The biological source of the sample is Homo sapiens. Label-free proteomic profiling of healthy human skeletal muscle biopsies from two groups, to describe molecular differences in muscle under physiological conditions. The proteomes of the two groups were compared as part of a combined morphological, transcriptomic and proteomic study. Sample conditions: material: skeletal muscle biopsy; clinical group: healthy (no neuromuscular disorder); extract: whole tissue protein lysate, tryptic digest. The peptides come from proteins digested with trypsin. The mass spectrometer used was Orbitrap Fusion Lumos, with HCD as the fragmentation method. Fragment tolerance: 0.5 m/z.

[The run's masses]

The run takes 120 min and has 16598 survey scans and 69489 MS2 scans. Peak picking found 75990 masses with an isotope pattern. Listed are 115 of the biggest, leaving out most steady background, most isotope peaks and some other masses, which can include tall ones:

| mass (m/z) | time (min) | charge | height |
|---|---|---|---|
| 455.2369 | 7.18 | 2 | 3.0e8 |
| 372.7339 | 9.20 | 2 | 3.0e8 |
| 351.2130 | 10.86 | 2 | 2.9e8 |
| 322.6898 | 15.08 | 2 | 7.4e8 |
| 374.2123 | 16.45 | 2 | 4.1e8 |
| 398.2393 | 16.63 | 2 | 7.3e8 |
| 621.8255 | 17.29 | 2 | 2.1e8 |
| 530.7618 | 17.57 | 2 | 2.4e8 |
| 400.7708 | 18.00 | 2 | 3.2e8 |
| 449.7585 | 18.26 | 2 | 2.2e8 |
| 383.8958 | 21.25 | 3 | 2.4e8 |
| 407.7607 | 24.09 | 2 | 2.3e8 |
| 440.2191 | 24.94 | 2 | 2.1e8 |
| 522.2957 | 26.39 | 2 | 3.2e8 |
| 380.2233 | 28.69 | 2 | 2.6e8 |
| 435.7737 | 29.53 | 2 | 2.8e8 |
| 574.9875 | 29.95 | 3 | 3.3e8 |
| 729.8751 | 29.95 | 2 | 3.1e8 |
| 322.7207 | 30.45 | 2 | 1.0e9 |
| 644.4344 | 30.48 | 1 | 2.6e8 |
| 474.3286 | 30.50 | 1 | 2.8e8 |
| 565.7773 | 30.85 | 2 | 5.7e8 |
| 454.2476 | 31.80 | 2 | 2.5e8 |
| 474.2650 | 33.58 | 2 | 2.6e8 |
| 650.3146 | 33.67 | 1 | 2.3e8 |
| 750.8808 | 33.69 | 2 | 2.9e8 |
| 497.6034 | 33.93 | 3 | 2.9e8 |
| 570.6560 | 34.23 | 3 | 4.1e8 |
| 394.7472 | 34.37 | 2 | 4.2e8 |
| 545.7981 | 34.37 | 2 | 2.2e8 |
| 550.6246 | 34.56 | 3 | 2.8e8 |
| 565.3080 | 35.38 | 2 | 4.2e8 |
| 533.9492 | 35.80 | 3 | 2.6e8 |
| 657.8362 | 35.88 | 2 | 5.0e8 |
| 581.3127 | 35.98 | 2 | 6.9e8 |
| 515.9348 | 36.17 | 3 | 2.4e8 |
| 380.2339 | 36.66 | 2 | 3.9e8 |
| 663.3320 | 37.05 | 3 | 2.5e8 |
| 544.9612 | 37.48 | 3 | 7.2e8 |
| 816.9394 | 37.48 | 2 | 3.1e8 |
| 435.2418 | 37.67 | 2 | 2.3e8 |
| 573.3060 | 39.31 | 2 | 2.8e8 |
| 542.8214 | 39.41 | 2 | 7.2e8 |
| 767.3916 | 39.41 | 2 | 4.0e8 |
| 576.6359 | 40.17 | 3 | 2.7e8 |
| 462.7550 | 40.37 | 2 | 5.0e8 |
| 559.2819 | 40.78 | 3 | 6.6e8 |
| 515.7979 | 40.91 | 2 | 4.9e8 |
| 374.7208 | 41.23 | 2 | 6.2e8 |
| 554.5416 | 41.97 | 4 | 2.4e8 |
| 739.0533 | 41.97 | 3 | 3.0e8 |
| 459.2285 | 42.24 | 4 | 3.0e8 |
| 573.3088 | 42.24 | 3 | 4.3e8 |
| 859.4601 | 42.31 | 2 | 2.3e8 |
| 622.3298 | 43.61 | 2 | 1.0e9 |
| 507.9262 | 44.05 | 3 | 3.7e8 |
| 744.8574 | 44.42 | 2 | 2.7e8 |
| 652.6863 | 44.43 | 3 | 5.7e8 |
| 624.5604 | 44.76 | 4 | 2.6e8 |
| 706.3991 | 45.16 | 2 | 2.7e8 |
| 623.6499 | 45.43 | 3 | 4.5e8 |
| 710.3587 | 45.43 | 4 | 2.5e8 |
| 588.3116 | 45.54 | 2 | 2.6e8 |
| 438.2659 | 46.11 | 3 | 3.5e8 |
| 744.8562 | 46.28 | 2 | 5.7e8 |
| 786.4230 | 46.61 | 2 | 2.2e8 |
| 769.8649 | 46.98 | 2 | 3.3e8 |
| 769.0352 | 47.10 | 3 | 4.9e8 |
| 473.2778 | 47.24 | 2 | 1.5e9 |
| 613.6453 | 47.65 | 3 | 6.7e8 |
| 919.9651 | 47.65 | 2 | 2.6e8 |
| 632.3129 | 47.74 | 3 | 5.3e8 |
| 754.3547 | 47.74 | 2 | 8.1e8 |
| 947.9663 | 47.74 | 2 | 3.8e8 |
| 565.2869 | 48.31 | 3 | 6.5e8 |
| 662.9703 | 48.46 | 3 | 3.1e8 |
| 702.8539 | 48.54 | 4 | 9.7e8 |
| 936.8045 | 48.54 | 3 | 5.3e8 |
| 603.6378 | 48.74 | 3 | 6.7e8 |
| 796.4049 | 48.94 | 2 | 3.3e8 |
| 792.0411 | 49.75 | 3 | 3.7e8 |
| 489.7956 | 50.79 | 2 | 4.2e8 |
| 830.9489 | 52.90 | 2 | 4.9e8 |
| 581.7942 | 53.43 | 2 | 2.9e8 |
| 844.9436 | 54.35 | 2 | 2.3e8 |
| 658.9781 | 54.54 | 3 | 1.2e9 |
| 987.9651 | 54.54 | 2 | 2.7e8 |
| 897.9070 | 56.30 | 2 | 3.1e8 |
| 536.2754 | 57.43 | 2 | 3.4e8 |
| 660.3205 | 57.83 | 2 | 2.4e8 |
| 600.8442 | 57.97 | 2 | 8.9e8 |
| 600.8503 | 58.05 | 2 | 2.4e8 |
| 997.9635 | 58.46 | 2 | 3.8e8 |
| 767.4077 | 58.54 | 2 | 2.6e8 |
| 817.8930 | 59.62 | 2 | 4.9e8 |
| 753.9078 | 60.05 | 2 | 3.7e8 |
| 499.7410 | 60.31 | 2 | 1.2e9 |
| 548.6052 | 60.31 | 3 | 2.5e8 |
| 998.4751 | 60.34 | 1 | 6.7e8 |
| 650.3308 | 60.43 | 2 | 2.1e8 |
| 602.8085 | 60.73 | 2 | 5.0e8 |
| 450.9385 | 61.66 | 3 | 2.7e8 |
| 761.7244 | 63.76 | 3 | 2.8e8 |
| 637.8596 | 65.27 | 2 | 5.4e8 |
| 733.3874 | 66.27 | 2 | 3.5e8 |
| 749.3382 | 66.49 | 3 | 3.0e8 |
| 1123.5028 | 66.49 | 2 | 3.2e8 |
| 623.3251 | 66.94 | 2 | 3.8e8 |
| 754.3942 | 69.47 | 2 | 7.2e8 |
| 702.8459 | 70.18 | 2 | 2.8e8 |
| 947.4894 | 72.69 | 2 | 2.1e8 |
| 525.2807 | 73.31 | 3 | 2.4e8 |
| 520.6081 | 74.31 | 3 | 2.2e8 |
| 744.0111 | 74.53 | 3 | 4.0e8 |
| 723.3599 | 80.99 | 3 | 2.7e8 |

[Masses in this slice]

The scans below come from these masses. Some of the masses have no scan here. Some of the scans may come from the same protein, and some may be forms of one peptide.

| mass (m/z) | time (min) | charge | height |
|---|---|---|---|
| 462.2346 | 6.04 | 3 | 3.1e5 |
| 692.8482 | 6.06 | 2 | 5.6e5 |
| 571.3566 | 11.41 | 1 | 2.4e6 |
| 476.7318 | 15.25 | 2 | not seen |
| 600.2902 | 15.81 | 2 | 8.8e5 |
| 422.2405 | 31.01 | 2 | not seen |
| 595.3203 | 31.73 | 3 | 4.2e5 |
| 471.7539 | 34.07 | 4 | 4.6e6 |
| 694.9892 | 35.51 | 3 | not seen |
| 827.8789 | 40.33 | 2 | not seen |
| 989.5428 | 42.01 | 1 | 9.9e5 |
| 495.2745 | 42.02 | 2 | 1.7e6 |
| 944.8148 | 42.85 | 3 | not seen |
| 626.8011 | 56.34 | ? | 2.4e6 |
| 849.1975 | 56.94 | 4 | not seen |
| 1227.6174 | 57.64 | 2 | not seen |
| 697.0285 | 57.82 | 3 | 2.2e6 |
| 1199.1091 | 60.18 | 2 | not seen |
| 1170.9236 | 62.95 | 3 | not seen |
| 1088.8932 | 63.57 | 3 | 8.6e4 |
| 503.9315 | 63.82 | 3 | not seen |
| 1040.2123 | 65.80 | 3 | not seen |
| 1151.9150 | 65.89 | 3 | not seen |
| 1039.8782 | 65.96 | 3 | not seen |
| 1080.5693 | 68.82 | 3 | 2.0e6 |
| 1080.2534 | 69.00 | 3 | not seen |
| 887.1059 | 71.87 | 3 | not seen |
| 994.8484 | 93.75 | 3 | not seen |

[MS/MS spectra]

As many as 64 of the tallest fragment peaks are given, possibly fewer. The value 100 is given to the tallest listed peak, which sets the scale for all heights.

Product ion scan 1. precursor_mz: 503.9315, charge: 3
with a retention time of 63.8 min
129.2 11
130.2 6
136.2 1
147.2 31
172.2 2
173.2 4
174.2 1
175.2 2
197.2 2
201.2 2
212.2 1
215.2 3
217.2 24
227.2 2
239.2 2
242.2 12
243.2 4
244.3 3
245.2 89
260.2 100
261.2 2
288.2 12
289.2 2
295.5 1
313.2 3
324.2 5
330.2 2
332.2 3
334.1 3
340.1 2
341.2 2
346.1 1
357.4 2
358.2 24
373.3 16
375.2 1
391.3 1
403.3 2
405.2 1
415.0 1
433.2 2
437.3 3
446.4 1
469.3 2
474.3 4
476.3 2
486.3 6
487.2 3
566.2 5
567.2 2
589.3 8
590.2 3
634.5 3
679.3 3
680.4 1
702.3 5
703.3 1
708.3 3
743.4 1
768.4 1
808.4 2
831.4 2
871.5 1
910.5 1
Putative IDs:
1) IEPPEIELDADLR, probability 90%
Protein: Titin (TTN, Q8WZ42)
Fragment assignments: 175.2 (y1); 215.2 (a2); 288.2 (y2); 403.3 (y3); 437.3 (b4); 474.3 (y4); 566.2 (b5); 567.2 (b5+i); 589.3 (y5); 590.2 (y5+i); 634.5 (y11^2); 679.3 (b6); 680.4 (b6+i); 702.3 (y6); 703.3 (y6+i); 808.4 (b7); 831.4 (y7)

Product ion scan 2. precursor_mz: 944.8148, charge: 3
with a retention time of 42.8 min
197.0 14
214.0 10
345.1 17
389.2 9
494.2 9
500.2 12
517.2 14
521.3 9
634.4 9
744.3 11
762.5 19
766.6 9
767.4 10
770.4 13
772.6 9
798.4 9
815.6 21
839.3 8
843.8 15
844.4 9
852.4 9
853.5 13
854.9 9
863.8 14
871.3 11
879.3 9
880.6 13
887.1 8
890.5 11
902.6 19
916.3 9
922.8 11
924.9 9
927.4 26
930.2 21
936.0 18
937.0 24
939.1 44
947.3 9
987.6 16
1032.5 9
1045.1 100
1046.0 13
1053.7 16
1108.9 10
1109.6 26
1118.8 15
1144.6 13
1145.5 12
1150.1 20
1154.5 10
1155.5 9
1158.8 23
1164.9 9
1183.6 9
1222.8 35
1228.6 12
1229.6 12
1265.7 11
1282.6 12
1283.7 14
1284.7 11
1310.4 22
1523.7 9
Putative IDs:
1) GRPTPEITWSREEGEFTDKVQIEK, probability 99%
Protein: Titin (TTN, Q8WZ42)
Fragment assignments: 197.0 (b2-17); 214.0 (b2); 389.2 (y3); 500.2 (y4-17); 517.2 (y4); 744.3 (y6); 770.4 (b13^2); 815.6 (b21^3); 852.4 (b8); 863.8 (b15^2); 937.0 (b16^2); 939.1 (precursor-18^3); 987.6 (b17^2); 1045.1 (b18^2); 1158.8 (b20^2); 1222.8 (b21^2); 1310.4 (y22^2)

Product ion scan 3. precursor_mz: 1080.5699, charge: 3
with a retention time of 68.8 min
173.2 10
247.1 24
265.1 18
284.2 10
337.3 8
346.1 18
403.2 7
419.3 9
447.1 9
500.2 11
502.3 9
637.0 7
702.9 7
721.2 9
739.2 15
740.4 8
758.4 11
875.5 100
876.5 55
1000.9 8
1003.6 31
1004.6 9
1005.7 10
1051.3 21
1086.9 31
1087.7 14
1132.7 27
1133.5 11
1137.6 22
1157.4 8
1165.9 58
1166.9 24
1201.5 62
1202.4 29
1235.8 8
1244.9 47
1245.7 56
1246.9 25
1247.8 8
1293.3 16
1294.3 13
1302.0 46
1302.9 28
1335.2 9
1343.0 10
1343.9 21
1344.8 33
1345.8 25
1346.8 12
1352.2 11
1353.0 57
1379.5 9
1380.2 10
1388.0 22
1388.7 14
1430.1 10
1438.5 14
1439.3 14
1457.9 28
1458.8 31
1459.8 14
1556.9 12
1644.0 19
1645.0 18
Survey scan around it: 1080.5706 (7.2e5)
Putative IDs:
1) YTVTATNSAGTATEN(deam)LSVIVLEKPGPPVGPVR, probability 65%
2) YTVTATN(deam)SAGTATENLSVIVLEKPGPPVGPVR, probability 10%
Protein: Titin (TTN, Q8WZ42), if the peptide is right
Fragment assignments (best match): 247.1 (b2-18); 265.1 (b2); 502.3 (y10^2); 875.5 (y9); 876.5 (y9+i); 1003.6 (y10); 1004.6 (y10+i); 1086.9 (y21^2); 1132.7 (y11); 1133.5 (y11+i); 1137.6 (y22^2); 1165.9 (y23^2); 1201.5 (y24^2); 1244.9 (y25^2); 1245.7 (y12); 1246.9 (y12+i); 1293.3 (y26-18^2); 1302.0 (y26^2); 1343.9 (y27-18^2); 1344.8 (y13); 1345.8 (y13+i); 1353.0 (y27^2); 1457.9 (y14); 1458.8 (y14+i); 1556.9 (y15); 1644.0 (y16); 1645.0 (y16+i)

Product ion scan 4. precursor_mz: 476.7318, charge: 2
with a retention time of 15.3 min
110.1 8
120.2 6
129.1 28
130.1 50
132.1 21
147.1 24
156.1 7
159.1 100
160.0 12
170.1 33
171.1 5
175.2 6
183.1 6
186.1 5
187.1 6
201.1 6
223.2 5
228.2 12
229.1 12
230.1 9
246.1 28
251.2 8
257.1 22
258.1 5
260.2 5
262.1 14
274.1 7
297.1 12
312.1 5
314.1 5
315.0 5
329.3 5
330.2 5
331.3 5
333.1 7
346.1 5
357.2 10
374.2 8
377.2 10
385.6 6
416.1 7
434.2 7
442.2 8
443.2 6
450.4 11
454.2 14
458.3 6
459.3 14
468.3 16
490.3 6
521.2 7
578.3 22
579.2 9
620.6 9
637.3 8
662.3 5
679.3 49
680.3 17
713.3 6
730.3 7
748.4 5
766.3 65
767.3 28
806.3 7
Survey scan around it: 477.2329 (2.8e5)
Putative IDs:
1) WSTCTQVK, probability 99%
Protein: Titin (TTN, Q8WZ42)
Fragment assignments: 129.1 (y1-18); 130.1 (y1-17); 147.1 (y1); 228.2 (y2-18); 229.1 (y2-17 or y4-18^2); 246.1 (y2 or a2); 257.1 (b2-17); 274.1 (b2); 357.2 (y3-17 or b3-18); 374.2 (y3); 458.3 (y4-17); 578.3 (y5); 579.2 (b5); 662.3 (y6-17); 679.3 (y6); 680.3 (y6+i); 748.4 (y7-18); 766.3 (y7); 767.3 (y7+i); 806.3 (b7)

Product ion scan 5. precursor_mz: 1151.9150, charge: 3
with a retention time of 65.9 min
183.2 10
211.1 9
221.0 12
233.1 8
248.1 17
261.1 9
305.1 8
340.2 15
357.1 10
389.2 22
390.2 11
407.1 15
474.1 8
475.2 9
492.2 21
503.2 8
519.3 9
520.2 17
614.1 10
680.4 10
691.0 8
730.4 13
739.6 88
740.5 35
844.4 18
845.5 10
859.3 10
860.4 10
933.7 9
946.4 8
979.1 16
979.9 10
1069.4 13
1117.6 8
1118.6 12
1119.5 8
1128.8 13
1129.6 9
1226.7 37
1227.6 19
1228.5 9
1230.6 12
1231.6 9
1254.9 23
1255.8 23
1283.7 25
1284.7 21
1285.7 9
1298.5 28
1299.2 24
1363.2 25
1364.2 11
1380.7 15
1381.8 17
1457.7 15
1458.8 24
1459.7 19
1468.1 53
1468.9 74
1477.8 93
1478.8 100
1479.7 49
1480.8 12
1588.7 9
Putative IDs:
1) YGIGEPLESGPVTACNPYKPPGPPSTPEVSAITK, probability 90%
Protein: Titin (TTN, Q8WZ42)
Fragment assignments: 221.0 (b2); 248.1 (y2); 519.3 (y5); 520.2 (b5); 691.0 (y14^2); 730.4 (b7); 739.6 (y15^2); 844.4 (y8); 845.5 (y8+i); 859.3 (b8); 933.7 (y18^2); 946.4 (b9); 979.1 (y29^3); 1129.6 (y11); 1226.7 (y12); 1227.6 (y12+i); 1254.9 (y25^2 or b25^2); 1283.7 (y13); 1284.7 (y13+i); 1298.5 (y26^2); 1380.7 (y14); 1458.8 (y29-18^2); 1468.1 (b29^2 or y29^2); 1477.8 (y15); 1478.8 (y15+i); 1588.7 (b16)

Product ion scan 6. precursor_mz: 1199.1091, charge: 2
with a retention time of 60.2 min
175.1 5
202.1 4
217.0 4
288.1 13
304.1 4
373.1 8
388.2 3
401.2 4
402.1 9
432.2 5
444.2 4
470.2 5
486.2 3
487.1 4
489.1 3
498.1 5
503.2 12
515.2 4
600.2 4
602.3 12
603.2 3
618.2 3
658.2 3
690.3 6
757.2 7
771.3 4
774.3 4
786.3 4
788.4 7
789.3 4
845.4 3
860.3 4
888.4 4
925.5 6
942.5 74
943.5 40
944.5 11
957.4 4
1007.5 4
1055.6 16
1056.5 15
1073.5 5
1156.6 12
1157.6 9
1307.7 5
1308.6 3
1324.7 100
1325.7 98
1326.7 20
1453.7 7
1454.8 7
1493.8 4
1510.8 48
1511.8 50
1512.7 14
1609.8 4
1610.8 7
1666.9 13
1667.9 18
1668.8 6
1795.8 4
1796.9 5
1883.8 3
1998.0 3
Putative IDs:
1) ICAINSEGVGEPATLPGSVVAQER, probability 99%
Protein: Titin (TTN, Q8WZ42)
Fragment assignments: 175.1 (y1); 217.0 (b2); 288.1 (b3); 304.1 (y2); 373.1 (a4); 401.2 (b4); 432.2 (y3); 486.2 (y4-17); 498.1 (b5-17); 503.2 (y4); 515.2 (b5); 602.3 (y5 or b6); 845.4 (y8); 925.5 (y9-17); 942.5 (y9); 943.5 (y9+i); 944.5 (b10); 1055.6 (y10); 1073.5 (b11); 1156.6 (y11); 1157.6 (y11+i); 1307.7 (y13-17); 1308.6 (y13-17+i); 1324.7 (y13); 1325.7 (y13+i); 1453.7 (y14); 1454.8 (y14+i); 1493.8 (y15-17); 1510.8 (y15); 1511.8 (y15+i); 1666.9 (y17)

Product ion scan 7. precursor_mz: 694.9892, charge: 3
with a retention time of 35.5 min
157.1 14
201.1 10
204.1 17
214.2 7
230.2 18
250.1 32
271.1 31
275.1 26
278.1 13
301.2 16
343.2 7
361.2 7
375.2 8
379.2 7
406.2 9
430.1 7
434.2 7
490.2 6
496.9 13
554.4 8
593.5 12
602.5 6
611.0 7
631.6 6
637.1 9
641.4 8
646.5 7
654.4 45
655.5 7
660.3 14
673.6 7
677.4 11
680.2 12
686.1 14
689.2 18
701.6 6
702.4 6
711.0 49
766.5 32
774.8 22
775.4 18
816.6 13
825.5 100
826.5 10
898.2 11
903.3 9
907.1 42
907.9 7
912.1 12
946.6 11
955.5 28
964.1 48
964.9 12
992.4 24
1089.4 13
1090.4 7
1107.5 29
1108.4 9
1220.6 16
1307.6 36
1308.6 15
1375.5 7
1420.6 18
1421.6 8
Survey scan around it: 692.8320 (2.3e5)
Putative IDs:
1) GVNYTQLSIDNCDRNDAGK, probability 99%
Protein: Titin (TTN, Q8WZ42)
Fragment assignments: 157.1 (b2); 204.1 (y2); 271.1 (b3); 275.1 (y3); 406.2 (a4); 434.2 (b4); 496.9 (y9^2); 554.4 (y10^2); 611.0 (y11^2); 654.4 (y12^2); 660.3 (y6); 689.2 (precursor-18^3); 711.0 (y13^2); 774.8 (y14^2); 775.4 (y7); 816.6 (y15-18^2); 825.5 (y15^2); 907.1 (y16^2); 964.1 (y17^2); 992.4 (y9); 1089.4 (y10-18); 1107.5 (y10); 1108.4 (y10+i); 1220.6 (y11); 1307.6 (y12); 1420.6 (y13); 1421.6 (y13+i)

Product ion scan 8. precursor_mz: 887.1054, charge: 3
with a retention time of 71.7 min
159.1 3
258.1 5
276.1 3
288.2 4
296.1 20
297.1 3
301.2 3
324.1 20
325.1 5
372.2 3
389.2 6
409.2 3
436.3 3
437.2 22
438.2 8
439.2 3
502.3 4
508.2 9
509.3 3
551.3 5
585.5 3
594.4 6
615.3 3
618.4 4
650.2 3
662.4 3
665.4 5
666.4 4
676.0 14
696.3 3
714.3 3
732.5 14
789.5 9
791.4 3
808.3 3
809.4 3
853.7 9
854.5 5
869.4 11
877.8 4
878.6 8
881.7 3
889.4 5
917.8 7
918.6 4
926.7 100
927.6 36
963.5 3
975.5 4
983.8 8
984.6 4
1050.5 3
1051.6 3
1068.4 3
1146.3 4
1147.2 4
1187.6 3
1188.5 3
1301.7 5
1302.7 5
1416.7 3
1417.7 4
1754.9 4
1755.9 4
Putative IDs:
1) C(cam)YLAWNPPLQDGGANISHYIIEK, probability 99%
Protein: Titin (TTN, Q8WZ42)
Fragment assignments: 159.1 (immonium W); 258.1 (y2-18); 276.1 (y2); 296.1 (a2); 324.1 (b2); 372.2 (y3-17); 389.2 (y3); 409.2 (a3); 437.2 (b3); 438.2 (b3+i); 502.3 (y4); 508.2 (b4); 509.3 (b4+i); 594.4 (y10^2); 665.4 (y5); 791.4 (b6-17); 808.3 (b6); 869.4 (y16-17^2 or y16-18^2); 889.4 (y7); 926.7 (y17^2); 1187.6 (y10); 1188.5 (y10+i); 1301.7 (y12); 1302.7 (y12+i); 1416.7 (y13); 1754.9 (y16); 1755.9 (y16+i)

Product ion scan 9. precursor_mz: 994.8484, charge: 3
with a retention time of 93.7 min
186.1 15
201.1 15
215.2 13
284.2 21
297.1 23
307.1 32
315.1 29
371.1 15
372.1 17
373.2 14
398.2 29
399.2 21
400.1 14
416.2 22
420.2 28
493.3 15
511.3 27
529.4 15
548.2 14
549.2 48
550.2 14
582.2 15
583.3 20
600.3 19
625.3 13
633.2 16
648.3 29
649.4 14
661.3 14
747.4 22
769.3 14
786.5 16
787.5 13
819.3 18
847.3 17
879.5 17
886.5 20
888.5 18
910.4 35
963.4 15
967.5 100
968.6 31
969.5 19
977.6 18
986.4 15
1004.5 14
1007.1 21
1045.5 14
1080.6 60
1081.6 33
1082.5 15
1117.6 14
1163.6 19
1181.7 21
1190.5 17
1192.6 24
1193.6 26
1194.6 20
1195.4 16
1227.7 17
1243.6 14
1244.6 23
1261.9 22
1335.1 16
Putative IDs:
1) NSITLAWGKPIYDGGSEILGYVVEIC(cam)K, probability 99%
Protein: Titin (TTN, Q8WZ42)
Fragment assignments: 297.1 (b3-18); 307.1 (y2); 315.1 (b3); 398.2 (b4-18); 416.2 (b4); 420.2 (y3); 511.3 (b5-18); 529.4 (b5); 549.2 (y4); 550.2 (y4+i); 583.3 (b6-17); 600.3 (b6); 648.3 (y5); 649.4 (y5+i); 747.4 (y6); 786.5 (b7); 886.5 (b17-18^2); 910.4 (y7); 967.5 (y8); 968.6 (y8+i); 1080.6 (y9); 1081.6 (y9+i); 1163.6 (b11-18); 1181.7 (b11); 1193.6 (y10); 1194.6 (y10+i); 1227.7 (y22^2)

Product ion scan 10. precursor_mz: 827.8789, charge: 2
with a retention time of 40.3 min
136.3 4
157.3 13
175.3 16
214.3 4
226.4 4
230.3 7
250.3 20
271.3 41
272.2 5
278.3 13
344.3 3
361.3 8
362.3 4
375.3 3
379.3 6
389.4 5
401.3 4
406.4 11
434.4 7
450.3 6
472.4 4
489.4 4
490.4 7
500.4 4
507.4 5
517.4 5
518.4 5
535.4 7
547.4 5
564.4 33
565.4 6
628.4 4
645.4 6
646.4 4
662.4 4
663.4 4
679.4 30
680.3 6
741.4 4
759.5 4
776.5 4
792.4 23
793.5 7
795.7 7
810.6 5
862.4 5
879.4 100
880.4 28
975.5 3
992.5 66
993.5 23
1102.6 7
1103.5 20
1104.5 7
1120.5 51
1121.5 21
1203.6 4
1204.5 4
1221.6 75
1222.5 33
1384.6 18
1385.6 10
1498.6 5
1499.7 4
Against scan 7, the neutral mass is about 428.20 Da lighter. Shared peaks include scan 7's b2, b3 and b4. Moved by the same mass: scan 7's y9 to 564.4 (y4 here), y10 to 679.4 (y5 here), y11 to 792.4 (y6 here), y12 to 879.4 (y7 here), y13 to 992.5 (y8 here).
Putative IDs:
1) GVNYTQLSIDNC(cam)DR, probability 99%
Protein: Titin (TTN, Q8WZ42)
Fragment assignments: 136.3 (immonium Y); 157.3 (b2); 175.3 (y1); 271.3 (b3); 406.4 (a4); 434.4 (b4); 450.3 (y3); 507.4 (a5); 517.4 (b5-18); 518.4 (b5-17); 535.4 (b5); 547.4 (y4-17); 564.4 (y4); 565.4 (y4+i); 645.4 (b6-18); 662.4 (y5-17); 679.4 (y5); 680.3 (y5+i); 759.5 (b7-17); 776.5 (b7); 792.4 (y6); 793.5 (y6+i); 862.4 (y7-17); 879.4 (y7); 880.4 (y7+i); 975.5 (y8-17); 992.5 (y8); 993.5 (y8+i); 1102.6 (y9-18); 1103.5 (y9-17); 1104.5 (y9-17+i); 1120.5 (y9); 1121.5 (y9+i); 1203.6 (y10-18); 1204.5 (y10-17); 1221.6 (y10); 1222.5 (y10+i); 1384.6 (y11); 1385.6 (y11+i); 1498.6 (y12); 1499.7 (y12+i)

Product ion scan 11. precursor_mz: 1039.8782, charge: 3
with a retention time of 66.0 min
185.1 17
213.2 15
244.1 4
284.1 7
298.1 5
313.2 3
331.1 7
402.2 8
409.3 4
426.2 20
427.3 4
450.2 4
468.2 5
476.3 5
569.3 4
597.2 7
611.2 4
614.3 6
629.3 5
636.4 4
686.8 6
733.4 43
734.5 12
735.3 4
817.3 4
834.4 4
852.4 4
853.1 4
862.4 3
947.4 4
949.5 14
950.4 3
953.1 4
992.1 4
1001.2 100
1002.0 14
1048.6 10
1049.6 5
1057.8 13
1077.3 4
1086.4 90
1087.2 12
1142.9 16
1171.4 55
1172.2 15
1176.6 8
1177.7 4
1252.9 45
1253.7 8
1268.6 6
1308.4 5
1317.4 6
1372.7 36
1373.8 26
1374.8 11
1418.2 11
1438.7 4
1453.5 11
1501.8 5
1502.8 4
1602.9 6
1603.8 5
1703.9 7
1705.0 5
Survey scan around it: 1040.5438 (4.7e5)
Putative IDs:
1) VLASNEYGIGLPAETTEPVKVSEPPLPPGR, probability 90%
Protein: Titin (TTN, Q8WZ42)
Fragment assignments: 185.1 (a2); 213.2 (b2); 284.1 (b3); 409.3 (y4-17); 426.2 (y4); 427.3 (y4+i); 468.2 (b5-17); 597.2 (b6-17); 614.3 (b6); 636.4 (y6); 686.8 (y13^2); 733.4 (y7); 734.5 (y7+i); 817.3 (b8-17); 834.4 (b8); 852.4 (y16^2); 862.4 (y8); 947.4 (b9); 949.5 (y9); 950.4 (y9+i); 992.1 (y19-18^2); 1001.2 (y19^2); 1048.6 (y10); 1049.6 (y10+i); 1057.8 (y20^2); 1086.4 (y21^2); 1142.9 (y22^2); 1171.4 (y23^2); 1176.6 (y11); 1177.7 (y11+i); 1252.9 (y24^2); 1268.6 (b13-17); 1317.4 (y25^2); 1372.7 (y13); 1373.8 (y13+i); 1418.2 (y27^2); 1453.5 (y28^2); 1501.8 (y14); 1502.8 (y14+i); 1602.9 (y15); 1603.8 (y15+i); 1703.9 (y16); 1705.0 (y16+i)

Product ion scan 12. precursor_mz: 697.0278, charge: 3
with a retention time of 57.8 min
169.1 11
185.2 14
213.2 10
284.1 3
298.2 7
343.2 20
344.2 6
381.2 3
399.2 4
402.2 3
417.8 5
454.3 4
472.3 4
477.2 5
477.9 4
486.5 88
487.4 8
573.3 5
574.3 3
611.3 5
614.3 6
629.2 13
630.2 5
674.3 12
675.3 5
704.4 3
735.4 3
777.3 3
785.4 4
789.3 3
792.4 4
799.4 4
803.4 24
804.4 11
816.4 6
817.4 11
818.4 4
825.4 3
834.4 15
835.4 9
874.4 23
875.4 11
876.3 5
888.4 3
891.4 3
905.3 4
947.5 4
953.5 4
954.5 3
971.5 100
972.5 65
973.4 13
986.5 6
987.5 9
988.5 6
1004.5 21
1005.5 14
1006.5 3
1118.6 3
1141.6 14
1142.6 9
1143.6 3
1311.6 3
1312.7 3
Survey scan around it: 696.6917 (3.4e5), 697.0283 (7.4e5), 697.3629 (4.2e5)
Putative IDs: not identified

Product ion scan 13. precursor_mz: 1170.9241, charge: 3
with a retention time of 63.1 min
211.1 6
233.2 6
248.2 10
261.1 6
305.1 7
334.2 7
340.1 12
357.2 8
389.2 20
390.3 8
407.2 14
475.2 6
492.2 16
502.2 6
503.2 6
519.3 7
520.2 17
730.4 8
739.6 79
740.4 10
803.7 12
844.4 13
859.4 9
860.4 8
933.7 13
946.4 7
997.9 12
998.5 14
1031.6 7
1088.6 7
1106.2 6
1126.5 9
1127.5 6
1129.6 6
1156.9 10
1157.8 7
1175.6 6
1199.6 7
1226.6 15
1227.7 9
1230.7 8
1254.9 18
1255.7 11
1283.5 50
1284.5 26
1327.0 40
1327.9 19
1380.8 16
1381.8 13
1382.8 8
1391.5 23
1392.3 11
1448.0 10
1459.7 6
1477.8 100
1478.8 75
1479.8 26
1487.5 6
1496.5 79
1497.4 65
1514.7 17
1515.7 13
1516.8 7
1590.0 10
Relative to scan 5, the neutral mass is about 57.03 Da heavier. The peaks in common include that scan's y5, y8, y11, y12, y14, y15, y15^2 and y18^2. Shifted by that mass, divided by the ion's charge: scan 5's y26^2 to 1327.0, y29^3 to 997.9.
Putative IDs:
1) YGIGEPLESGPVTAC(cam)NPYKPPGPPSTPEVSAITK, probability 99%
Protein: Titin (TTN, Q8WZ42)
Fragment assignments: 248.2 (y2); 334.2 (b3); 492.2 (a5); 503.2 (b5-17); 519.3 (y5); 520.2 (b5); 730.4 (b7 or y7-17); 739.6 (y15^2); 803.7 (y16^2); 844.4 (y8); 859.4 (b8); 933.7 (y18^2); 946.4 (b9); 997.9 (y29^3); 1129.6 (y11); 1156.9 (y22^2); 1199.6 (b12); 1226.6 (y12); 1227.7 (y12+i); 1254.9 (y24^2); 1327.0 (y26^2); 1380.8 (y14); 1381.8 (y14+i); 1391.5 (y27^2); 1448.0 (y28^2); 1459.7 (y15-18); 1477.8 (y15); 1478.8 (y15+i); 1496.5 (y29^2 or b29^2); 1514.7 (b15-17); 1515.7 (b15-17+i)

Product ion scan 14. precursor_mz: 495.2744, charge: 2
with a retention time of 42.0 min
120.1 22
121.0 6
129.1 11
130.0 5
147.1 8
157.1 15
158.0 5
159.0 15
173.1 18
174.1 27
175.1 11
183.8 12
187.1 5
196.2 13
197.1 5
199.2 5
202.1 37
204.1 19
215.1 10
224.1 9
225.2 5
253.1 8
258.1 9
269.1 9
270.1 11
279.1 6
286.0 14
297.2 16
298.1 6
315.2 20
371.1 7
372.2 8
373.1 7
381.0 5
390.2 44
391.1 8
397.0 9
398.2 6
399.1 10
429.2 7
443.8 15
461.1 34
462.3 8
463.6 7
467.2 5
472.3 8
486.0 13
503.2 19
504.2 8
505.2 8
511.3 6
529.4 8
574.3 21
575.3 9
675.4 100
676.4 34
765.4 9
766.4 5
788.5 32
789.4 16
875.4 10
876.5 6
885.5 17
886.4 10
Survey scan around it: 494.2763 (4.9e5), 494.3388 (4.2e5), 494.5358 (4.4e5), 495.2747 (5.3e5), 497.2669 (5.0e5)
Putative IDs:
1) NSITLAWGK, probability 99%
Protein: Titin (TTN, Q8WZ42)
Fragment assignments: 129.1 (y1-18); 147.1 (y1); 159.0 (immonium W); 174.1 (a2); 187.1 (y2-17); 202.1 (b2); 204.1 (y2); 297.2 (b3-18); 315.2 (b3); 372.2 (y3-18); 390.2 (y3); 391.1 (y3+i); 399.1 (b4-17); 461.1 (y4); 462.3 (y4+i); 511.3 (b5-18); 529.4 (b5); 574.3 (y5); 575.3 (y5+i); 675.4 (y6); 676.4 (y6+i); 788.5 (y7); 789.4 (y7+i); 875.4 (y8); 876.5 (y8+i)

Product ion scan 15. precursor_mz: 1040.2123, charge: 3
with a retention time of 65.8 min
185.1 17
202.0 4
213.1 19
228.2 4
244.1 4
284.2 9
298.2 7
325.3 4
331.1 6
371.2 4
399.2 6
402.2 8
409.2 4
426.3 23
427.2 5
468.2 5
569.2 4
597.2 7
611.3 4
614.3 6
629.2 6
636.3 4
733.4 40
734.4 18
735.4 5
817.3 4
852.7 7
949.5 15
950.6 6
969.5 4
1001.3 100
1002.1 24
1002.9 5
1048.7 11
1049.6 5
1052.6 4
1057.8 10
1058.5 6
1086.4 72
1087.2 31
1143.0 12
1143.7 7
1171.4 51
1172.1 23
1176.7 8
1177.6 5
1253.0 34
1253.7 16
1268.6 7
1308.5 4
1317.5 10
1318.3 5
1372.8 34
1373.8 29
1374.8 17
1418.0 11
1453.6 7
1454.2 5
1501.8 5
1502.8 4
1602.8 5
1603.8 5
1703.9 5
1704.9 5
Putative IDs: unidentified

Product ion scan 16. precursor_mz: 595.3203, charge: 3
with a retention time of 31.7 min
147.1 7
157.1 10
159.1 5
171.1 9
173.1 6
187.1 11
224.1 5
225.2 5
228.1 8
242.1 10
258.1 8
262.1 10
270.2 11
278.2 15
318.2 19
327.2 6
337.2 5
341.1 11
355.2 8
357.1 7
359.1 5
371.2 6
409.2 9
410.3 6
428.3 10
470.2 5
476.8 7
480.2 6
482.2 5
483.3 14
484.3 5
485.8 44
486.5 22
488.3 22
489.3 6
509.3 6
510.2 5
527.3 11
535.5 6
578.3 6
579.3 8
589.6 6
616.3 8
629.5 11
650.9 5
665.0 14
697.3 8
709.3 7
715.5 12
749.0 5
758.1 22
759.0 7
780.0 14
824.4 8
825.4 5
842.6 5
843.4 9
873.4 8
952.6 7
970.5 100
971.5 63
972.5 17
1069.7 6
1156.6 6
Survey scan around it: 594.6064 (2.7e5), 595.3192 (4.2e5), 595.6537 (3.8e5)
Putative IDs:
1) VGLGEATSVPGTVKPEDK, probability 99%
Protein: Titin (TTN, Q8WZ42)
Fragment assignments: 147.1 (y1); 157.1 (b2); 262.1 (y2); 270.2 (b3); 327.2 (b4); 409.2 (y7^2); 428.3 (a5); 470.2 (y4-18); 485.8 (y9^2); 488.3 (y4); 489.3 (y4+i); 509.3 (b6-18); 527.3 (b6); 616.3 (y5); 629.5 (y12^2); 665.0 (y13^2); 715.5 (y6 or b8); 758.1 (y15^2); 843.4 (y17^2); 873.4 (y8); 952.6 (y9-18); 970.5 (y9); 971.5 (y9+i); 1156.6 (y11)

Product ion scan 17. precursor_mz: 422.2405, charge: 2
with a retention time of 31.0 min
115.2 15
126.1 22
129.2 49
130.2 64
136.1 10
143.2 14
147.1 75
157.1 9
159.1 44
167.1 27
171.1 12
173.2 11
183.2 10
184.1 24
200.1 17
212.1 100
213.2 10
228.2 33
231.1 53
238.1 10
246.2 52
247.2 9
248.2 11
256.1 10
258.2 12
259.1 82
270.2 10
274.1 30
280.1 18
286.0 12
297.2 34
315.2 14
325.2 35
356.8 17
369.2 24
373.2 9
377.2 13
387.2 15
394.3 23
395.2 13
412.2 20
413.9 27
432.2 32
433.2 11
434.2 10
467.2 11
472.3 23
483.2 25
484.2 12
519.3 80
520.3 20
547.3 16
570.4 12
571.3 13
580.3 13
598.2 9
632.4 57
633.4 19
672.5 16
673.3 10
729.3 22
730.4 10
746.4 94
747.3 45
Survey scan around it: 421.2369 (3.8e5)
Putative IDs:
1) PNISWVK, probability 99%
Protein: Titin (TTN, Q8WZ42)
Fragment assignments: 147.1 (y1); 159.1 (immonium W); 184.1 (a2); 212.1 (b2); 228.2 (y2-18); 246.2 (y2); 297.2 (a3); 325.2 (b3); 394.3 (b4-18); 412.2 (b4); 432.2 (y3); 433.2 (y3+i); 519.3 (y4); 520.3 (y4+i); 580.3 (b5-18); 598.2 (b5); 632.4 (y5); 633.4 (y5+i); 729.3 (y6-17); 730.4 (y6-17+i); 746.4 (y6); 747.3 (y6+i)

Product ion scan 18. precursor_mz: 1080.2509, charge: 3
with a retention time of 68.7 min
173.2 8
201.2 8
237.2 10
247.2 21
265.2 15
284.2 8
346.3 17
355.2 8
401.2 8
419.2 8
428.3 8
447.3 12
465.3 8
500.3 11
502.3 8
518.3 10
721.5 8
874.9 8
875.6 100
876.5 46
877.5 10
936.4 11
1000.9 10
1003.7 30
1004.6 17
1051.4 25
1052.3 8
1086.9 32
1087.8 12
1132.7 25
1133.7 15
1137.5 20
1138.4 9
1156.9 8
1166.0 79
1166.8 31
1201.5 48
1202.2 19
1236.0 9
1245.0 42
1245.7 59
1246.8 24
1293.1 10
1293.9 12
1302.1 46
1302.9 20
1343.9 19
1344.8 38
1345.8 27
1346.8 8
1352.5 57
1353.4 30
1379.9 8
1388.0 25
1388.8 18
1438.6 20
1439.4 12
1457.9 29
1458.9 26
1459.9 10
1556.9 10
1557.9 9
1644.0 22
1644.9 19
Putative IDs:
1) YTVTATNSAGTATENLSVIVLEKPGPPVGPVR, probability 99%
Protein: Titin (TTN, Q8WZ42)
Fragment assignments: 237.2 (a2); 247.2 (b2-18); 265.2 (b2); 346.3 (b3-18); 428.3 (y4); 447.3 (b4-18); 465.3 (b4); 502.3 (y10^2); 518.3 (b5-18); 721.5 (y7); 875.6 (y9); 876.5 (y9+i); 936.4 (y18^2); 1000.9 (y19^2); 1003.7 (y10); 1004.6 (y10+i); 1051.4 (y20^2); 1086.9 (y21^2); 1132.7 (y11); 1133.7 (y11+i); 1137.5 (y22^2); 1166.0 (y23^2); 1201.5 (y24^2); 1245.0 (y25^2); 1245.7 (y12); 1246.8 (y12+i); 1302.1 (y26^2); 1344.8 (y13); 1345.8 (y13+i); 1352.5 (y27^2); 1388.0 (y28^2); 1438.6 (y29^2); 1457.9 (y14); 1458.9 (y14+i); 1556.9 (y15); 1557.9 (y15+i); 1644.0 (y16); 1644.9 (y16+i)

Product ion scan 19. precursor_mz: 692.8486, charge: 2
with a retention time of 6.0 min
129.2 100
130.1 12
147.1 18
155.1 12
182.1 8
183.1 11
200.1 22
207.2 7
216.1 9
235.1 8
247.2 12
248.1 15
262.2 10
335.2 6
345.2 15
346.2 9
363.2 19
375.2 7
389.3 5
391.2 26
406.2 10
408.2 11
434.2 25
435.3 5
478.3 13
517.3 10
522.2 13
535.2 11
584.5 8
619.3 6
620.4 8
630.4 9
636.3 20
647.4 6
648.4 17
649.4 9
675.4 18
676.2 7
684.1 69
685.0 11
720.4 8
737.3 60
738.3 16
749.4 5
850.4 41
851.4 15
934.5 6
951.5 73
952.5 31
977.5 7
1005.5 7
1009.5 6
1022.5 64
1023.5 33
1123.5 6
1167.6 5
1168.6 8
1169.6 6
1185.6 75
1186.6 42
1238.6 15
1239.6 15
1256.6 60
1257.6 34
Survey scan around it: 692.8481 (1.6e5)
Putative IDs:
1) KAYATITNNC(cam)TK, probability 99%
Protein: Titin (TTN, Q8WZ42)
Fragment assignments: 129.2 (y1-18); 147.1 (y1); 182.1 (b2-18); 183.1 (b2-17); 200.1 (b2); 248.1 (y2); 335.2 (a3); 345.2 (b3-18); 363.2 (b3); 375.2 (b7^2); 391.2 (y3-17); 406.2 (a4); 408.2 (y3); 434.2 (b4); 435.3 (b4+i); 517.3 (b5-18); 522.2 (y4); 535.2 (b5); 619.3 (y5-17); 630.4 (b6-18); 636.3 (y5); 648.4 (b6); 649.4 (b6+i); 684.1 (precursor-18^2); 720.4 (y6-17); 737.3 (y6); 738.3 (y6+i); 749.4 (b7); 850.4 (y7); 851.4 (y7+i); 934.5 (y8-17); 951.5 (y8); 952.5 (y8+i); 977.5 (b9); 1005.5 (y9-17); 1022.5 (y9); 1023.5 (y9+i); 1167.6 (y10-18); 1168.6 (y10-17); 1169.6 (y10-17+i); 1185.6 (y10); 1186.6 (y10+i); 1238.6 (b11); 1256.6 (y11); 1257.6 (y11+i)

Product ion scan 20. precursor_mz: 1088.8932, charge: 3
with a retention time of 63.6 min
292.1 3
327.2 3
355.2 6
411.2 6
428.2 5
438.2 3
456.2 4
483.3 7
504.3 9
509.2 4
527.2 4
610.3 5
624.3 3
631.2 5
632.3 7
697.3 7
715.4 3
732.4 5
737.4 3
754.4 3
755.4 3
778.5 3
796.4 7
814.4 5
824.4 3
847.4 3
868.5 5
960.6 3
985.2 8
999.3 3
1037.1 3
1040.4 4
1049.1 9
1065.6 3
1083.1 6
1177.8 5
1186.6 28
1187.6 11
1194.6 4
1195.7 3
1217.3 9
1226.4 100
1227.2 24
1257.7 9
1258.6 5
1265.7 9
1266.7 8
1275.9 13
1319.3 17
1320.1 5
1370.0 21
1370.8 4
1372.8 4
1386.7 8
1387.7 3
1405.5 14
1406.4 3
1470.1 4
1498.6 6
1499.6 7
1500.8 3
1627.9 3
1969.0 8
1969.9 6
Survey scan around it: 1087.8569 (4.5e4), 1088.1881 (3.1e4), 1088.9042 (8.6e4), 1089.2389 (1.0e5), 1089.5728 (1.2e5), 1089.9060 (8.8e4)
Against scan 16, the neutral mass is about 1480.72 Da heavier. Shared peaks include scan 16's b4 and b6. Shifted by that mass, divided by the ion's charge: that scan's y1 to 1627.9 (y14 here), y4 to 1969.0 (y17 here), y9^2 to 1226.4 (y22^2 here), y12^2 to 1370.0 (y25^2 here), y13^2 to 1405.5 (y26^2 here).
Putative IDs:
1) VGLGEATSVPGTVKPEDKLEAPELDLDSELR, probability 90%
Protein: Titin (TTN, Q8WZ42)
Fragment assignments: 327.2 (b4); 428.2 (a5); 438.2 (b5-18); 456.2 (b5); 504.3 (y4); 509.2 (b6-18); 527.2 (b6); 610.3 (b7-18); 732.4 (y6); 796.4 (b9-18); 814.4 (b9); 847.4 (y7); 960.6 (y8); 985.2 (y17^2); 1049.1 (y18^2); 1177.8 (y21^2); 1186.6 (y10); 1187.6 (y10+i); 1217.3 (y22-18^2); 1226.4 (y22^2); 1257.7 (y11); 1258.6 (y11+i); 1275.9 (y23^2); 1319.3 (y24^2); 1370.0 (y25^2); 1386.7 (y12); 1387.7 (y12+i); 1405.5 (y26^2); 1499.6 (y13); 1500.8 (y13+i); 1627.9 (y14); 1969.0 (y17); 1969.9 (y17+i)

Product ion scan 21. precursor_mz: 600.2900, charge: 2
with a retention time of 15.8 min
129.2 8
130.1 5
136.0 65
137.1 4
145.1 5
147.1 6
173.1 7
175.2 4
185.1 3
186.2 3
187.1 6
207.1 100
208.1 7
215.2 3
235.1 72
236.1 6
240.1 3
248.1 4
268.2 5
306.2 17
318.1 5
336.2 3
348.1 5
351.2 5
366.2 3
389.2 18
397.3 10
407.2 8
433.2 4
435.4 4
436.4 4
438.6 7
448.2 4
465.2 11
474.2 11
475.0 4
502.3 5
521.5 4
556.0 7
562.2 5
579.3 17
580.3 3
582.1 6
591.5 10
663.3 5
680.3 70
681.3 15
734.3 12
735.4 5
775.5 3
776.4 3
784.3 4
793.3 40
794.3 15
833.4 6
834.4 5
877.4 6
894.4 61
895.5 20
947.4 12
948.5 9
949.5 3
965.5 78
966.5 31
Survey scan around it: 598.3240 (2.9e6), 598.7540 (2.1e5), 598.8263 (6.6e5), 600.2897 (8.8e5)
Putative IDs:
1) AYATITNNCTK, probability 99%
Protein: Titin (TTN, Q8WZ42)
Fragment assignments: 129.2 (y1-18); 136.0 (immonium Y); 147.1 (y1); 207.1 (a2); 235.1 (b2); 248.1 (y2); 306.2 (b3); 351.2 (y3); 389.2 (b4-18); 397.3 (y7^2); 407.2 (b4); 448.2 (y4-17); 465.2 (y4); 474.2 (y9-18^2); 502.3 (b5-18); 562.2 (y5-17); 579.3 (y5); 580.3 (y5+i); 591.5 (precursor-18^2); 663.3 (y6-17); 680.3 (y6); 681.3 (y6+i); 735.4 (b7); 793.3 (y7); 794.3 (y7+i); 877.4 (y8-17); 894.4 (y8); 895.5 (y8+i); 947.4 (y9-18); 965.5 (y9); 966.5 (y9+i)

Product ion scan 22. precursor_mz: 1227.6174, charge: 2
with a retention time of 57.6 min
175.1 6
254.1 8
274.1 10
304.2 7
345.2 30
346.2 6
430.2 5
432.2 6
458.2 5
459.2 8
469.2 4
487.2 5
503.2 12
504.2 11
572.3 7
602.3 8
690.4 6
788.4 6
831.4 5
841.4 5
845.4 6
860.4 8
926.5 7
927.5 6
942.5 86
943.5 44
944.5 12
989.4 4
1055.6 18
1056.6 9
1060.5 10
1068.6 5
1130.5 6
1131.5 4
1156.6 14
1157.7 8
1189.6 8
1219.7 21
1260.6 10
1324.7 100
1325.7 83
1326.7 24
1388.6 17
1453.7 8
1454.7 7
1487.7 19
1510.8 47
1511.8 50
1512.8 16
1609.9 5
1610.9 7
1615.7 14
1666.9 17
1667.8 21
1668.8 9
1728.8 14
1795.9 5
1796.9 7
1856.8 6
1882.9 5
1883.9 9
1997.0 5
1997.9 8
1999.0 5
Relative to scan 6, the neutral mass is about 57.02 Da heavier. The peaks in common include that scan's y4, y9, y10, y11, y13, y14, y15 and y17. Moved by the same mass: scan 6's b2 to 274.1, b3 to 345.2, b4 to 458.2, b5 to 572.3, b11 to 1130.5.
Putative IDs:
1) IC(cam)AINSEGVGEPATLPGSVVAQER, probability 99%
Protein: Titin (TTN, Q8WZ42)
Fragment assignments: 175.1 (y1); 274.1 (b2); 304.2 (y2); 345.2 (b3); 430.2 (a4); 432.2 (y3); 458.2 (b4); 503.2 (y4); 572.3 (b5); 602.3 (y5); 926.5 (b9-18); 942.5 (y9); 943.5 (y9+i); 944.5 (b9); 1055.6 (y10); 1056.6 (y10+i); 1130.5 (b11); 1131.5 (b11+i); 1156.6 (y11); 1157.7 (y11+i); 1324.7 (y13); 1325.7 (y13+i); 1453.7 (y14); 1454.7 (y14+i); 1510.8 (y15); 1511.8 (y15+i); 1512.8 (b15); 1666.9 (y17); 1667.8 (y17+i); 1795.9 (y18); 1882.9 (y19); 1997.0 (y20)

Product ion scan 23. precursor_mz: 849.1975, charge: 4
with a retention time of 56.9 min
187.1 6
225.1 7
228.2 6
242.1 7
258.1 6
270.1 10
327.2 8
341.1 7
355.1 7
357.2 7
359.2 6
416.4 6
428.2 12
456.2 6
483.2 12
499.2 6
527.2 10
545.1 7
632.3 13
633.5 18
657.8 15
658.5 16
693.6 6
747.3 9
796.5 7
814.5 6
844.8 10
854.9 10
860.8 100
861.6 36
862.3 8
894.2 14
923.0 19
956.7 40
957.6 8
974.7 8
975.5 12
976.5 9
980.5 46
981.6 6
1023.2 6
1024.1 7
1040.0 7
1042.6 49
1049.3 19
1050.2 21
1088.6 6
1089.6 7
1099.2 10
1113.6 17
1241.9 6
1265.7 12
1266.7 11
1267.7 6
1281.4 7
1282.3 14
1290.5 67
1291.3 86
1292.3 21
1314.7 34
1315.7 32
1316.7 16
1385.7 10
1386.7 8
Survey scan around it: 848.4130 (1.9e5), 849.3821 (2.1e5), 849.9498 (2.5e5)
Putative IDs:
1) VGLGEATSVPGTVKPEDKLEAPELDLDSELRK isolated at M+1, probability 25%
Protein: Titin (TTN, Q8WZ42), if the peptide is right
Fragment assignments: 242.1 (a3); 270.1 (b3); 327.2 (b4); 416.4 (y3); 428.2 (a5); 456.2 (b5); 499.2 (a6); 527.2 (b6); 632.3 (y5); 657.8 (y11^2); 747.3 (y6); 796.5 (b9-18); 844.8 (precursor-18^4); 860.8 (y23^3 or y7); 975.5 (y8); 976.5 (y8+i); 1049.3 (y18^2); 1241.9 (y22^2); 1290.5 (y23^2); 1314.7 (y11); 1315.7 (y11+i); 1385.7 (y12); 1386.7 (y12+i)

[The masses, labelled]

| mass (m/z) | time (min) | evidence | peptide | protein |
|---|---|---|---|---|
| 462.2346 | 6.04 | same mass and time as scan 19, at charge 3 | KAYATITNNC(cam)TK | TTN |
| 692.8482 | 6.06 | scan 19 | KAYATITNNC(cam)TK | TTN |
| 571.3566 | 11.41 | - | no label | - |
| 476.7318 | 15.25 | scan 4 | WSTCTQVK | TTN |
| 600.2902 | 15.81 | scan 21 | AYATITNNCTK | TTN |
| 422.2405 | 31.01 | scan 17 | PNISWVK | TTN |
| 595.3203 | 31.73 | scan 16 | VGLGEATSVPGTVKPEDK | TTN |
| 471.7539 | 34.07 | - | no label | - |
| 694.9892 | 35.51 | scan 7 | GVNYTQLSIDNCDRNDAGK | TTN |
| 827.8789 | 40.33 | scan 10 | GVNYTQLSIDNC(cam)DR | TTN |
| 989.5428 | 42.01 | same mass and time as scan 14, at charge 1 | NSITLAWGK | TTN |
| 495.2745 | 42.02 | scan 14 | NSITLAWGK | TTN |
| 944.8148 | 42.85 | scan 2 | GRPTPEITWSREEGEFTDKVQIEK | TTN |
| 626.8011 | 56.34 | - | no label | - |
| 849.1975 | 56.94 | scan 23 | VGLGEATSVPGTVKPEDKLEAPELDLDSELRK isolated at M+1 (only a guess) | TTN, if the peptide is right |
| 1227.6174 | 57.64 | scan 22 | IC(cam)AINSEGVGEPATLPGSVVAQER | TTN |
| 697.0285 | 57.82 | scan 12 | no label | - |
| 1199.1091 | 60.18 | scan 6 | ICAINSEGVGEPATLPGSVVAQER | TTN |
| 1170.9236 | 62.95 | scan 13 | YGIGEPLESGPVTAC(cam)NPYKPPGPPSTPEVSAITK | TTN |
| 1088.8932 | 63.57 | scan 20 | VGLGEATSVPGTVKPEDKLEAPELDLDSELR | TTN |
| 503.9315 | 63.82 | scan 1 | IEPPEIELDADLR | TTN |
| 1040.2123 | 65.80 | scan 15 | no label | - |
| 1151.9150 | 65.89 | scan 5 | YGIGEPLESGPVTACNPYKPPGPPSTPEVSAITK | TTN |
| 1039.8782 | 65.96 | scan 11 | VLASNEYGIGLPAETTEPVKVSEPPLPPGR | TTN |
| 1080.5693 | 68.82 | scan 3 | YTVTATNSAGTATEN(deam)LSVIVLEKPGPPVGPVR (uncertain) | TTN, if the peptide is right |
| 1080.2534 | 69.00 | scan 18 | YTVTATNSAGTATENLSVIVLEKPGPPVGPVR | TTN |
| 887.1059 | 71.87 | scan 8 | C(cam)YLAWNPPLQDGGANISHYIIEK | TTN |
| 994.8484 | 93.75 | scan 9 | NSITLAWGKPIYDGGSEILGYVVEIC(cam)K | TTN |

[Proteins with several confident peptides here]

- Scans 1, 2, 4, 5, 6, 7, 8, 9, 10, 11, 13, 14, 16, 17, 18, 19, 20, 21 and 22: 17 peptides of Titin (TTN, Q8WZ42). These scans cover residues 24861-24887, 24928-24958, 24977-25019, 25268-25274, 25309-25340, 25746-25768, 25809-25842, 26005-26041, 26170-26181, 26199-26228 and 26269-26276 of its 34350 residues. Scans 3 and 23 may belong here too.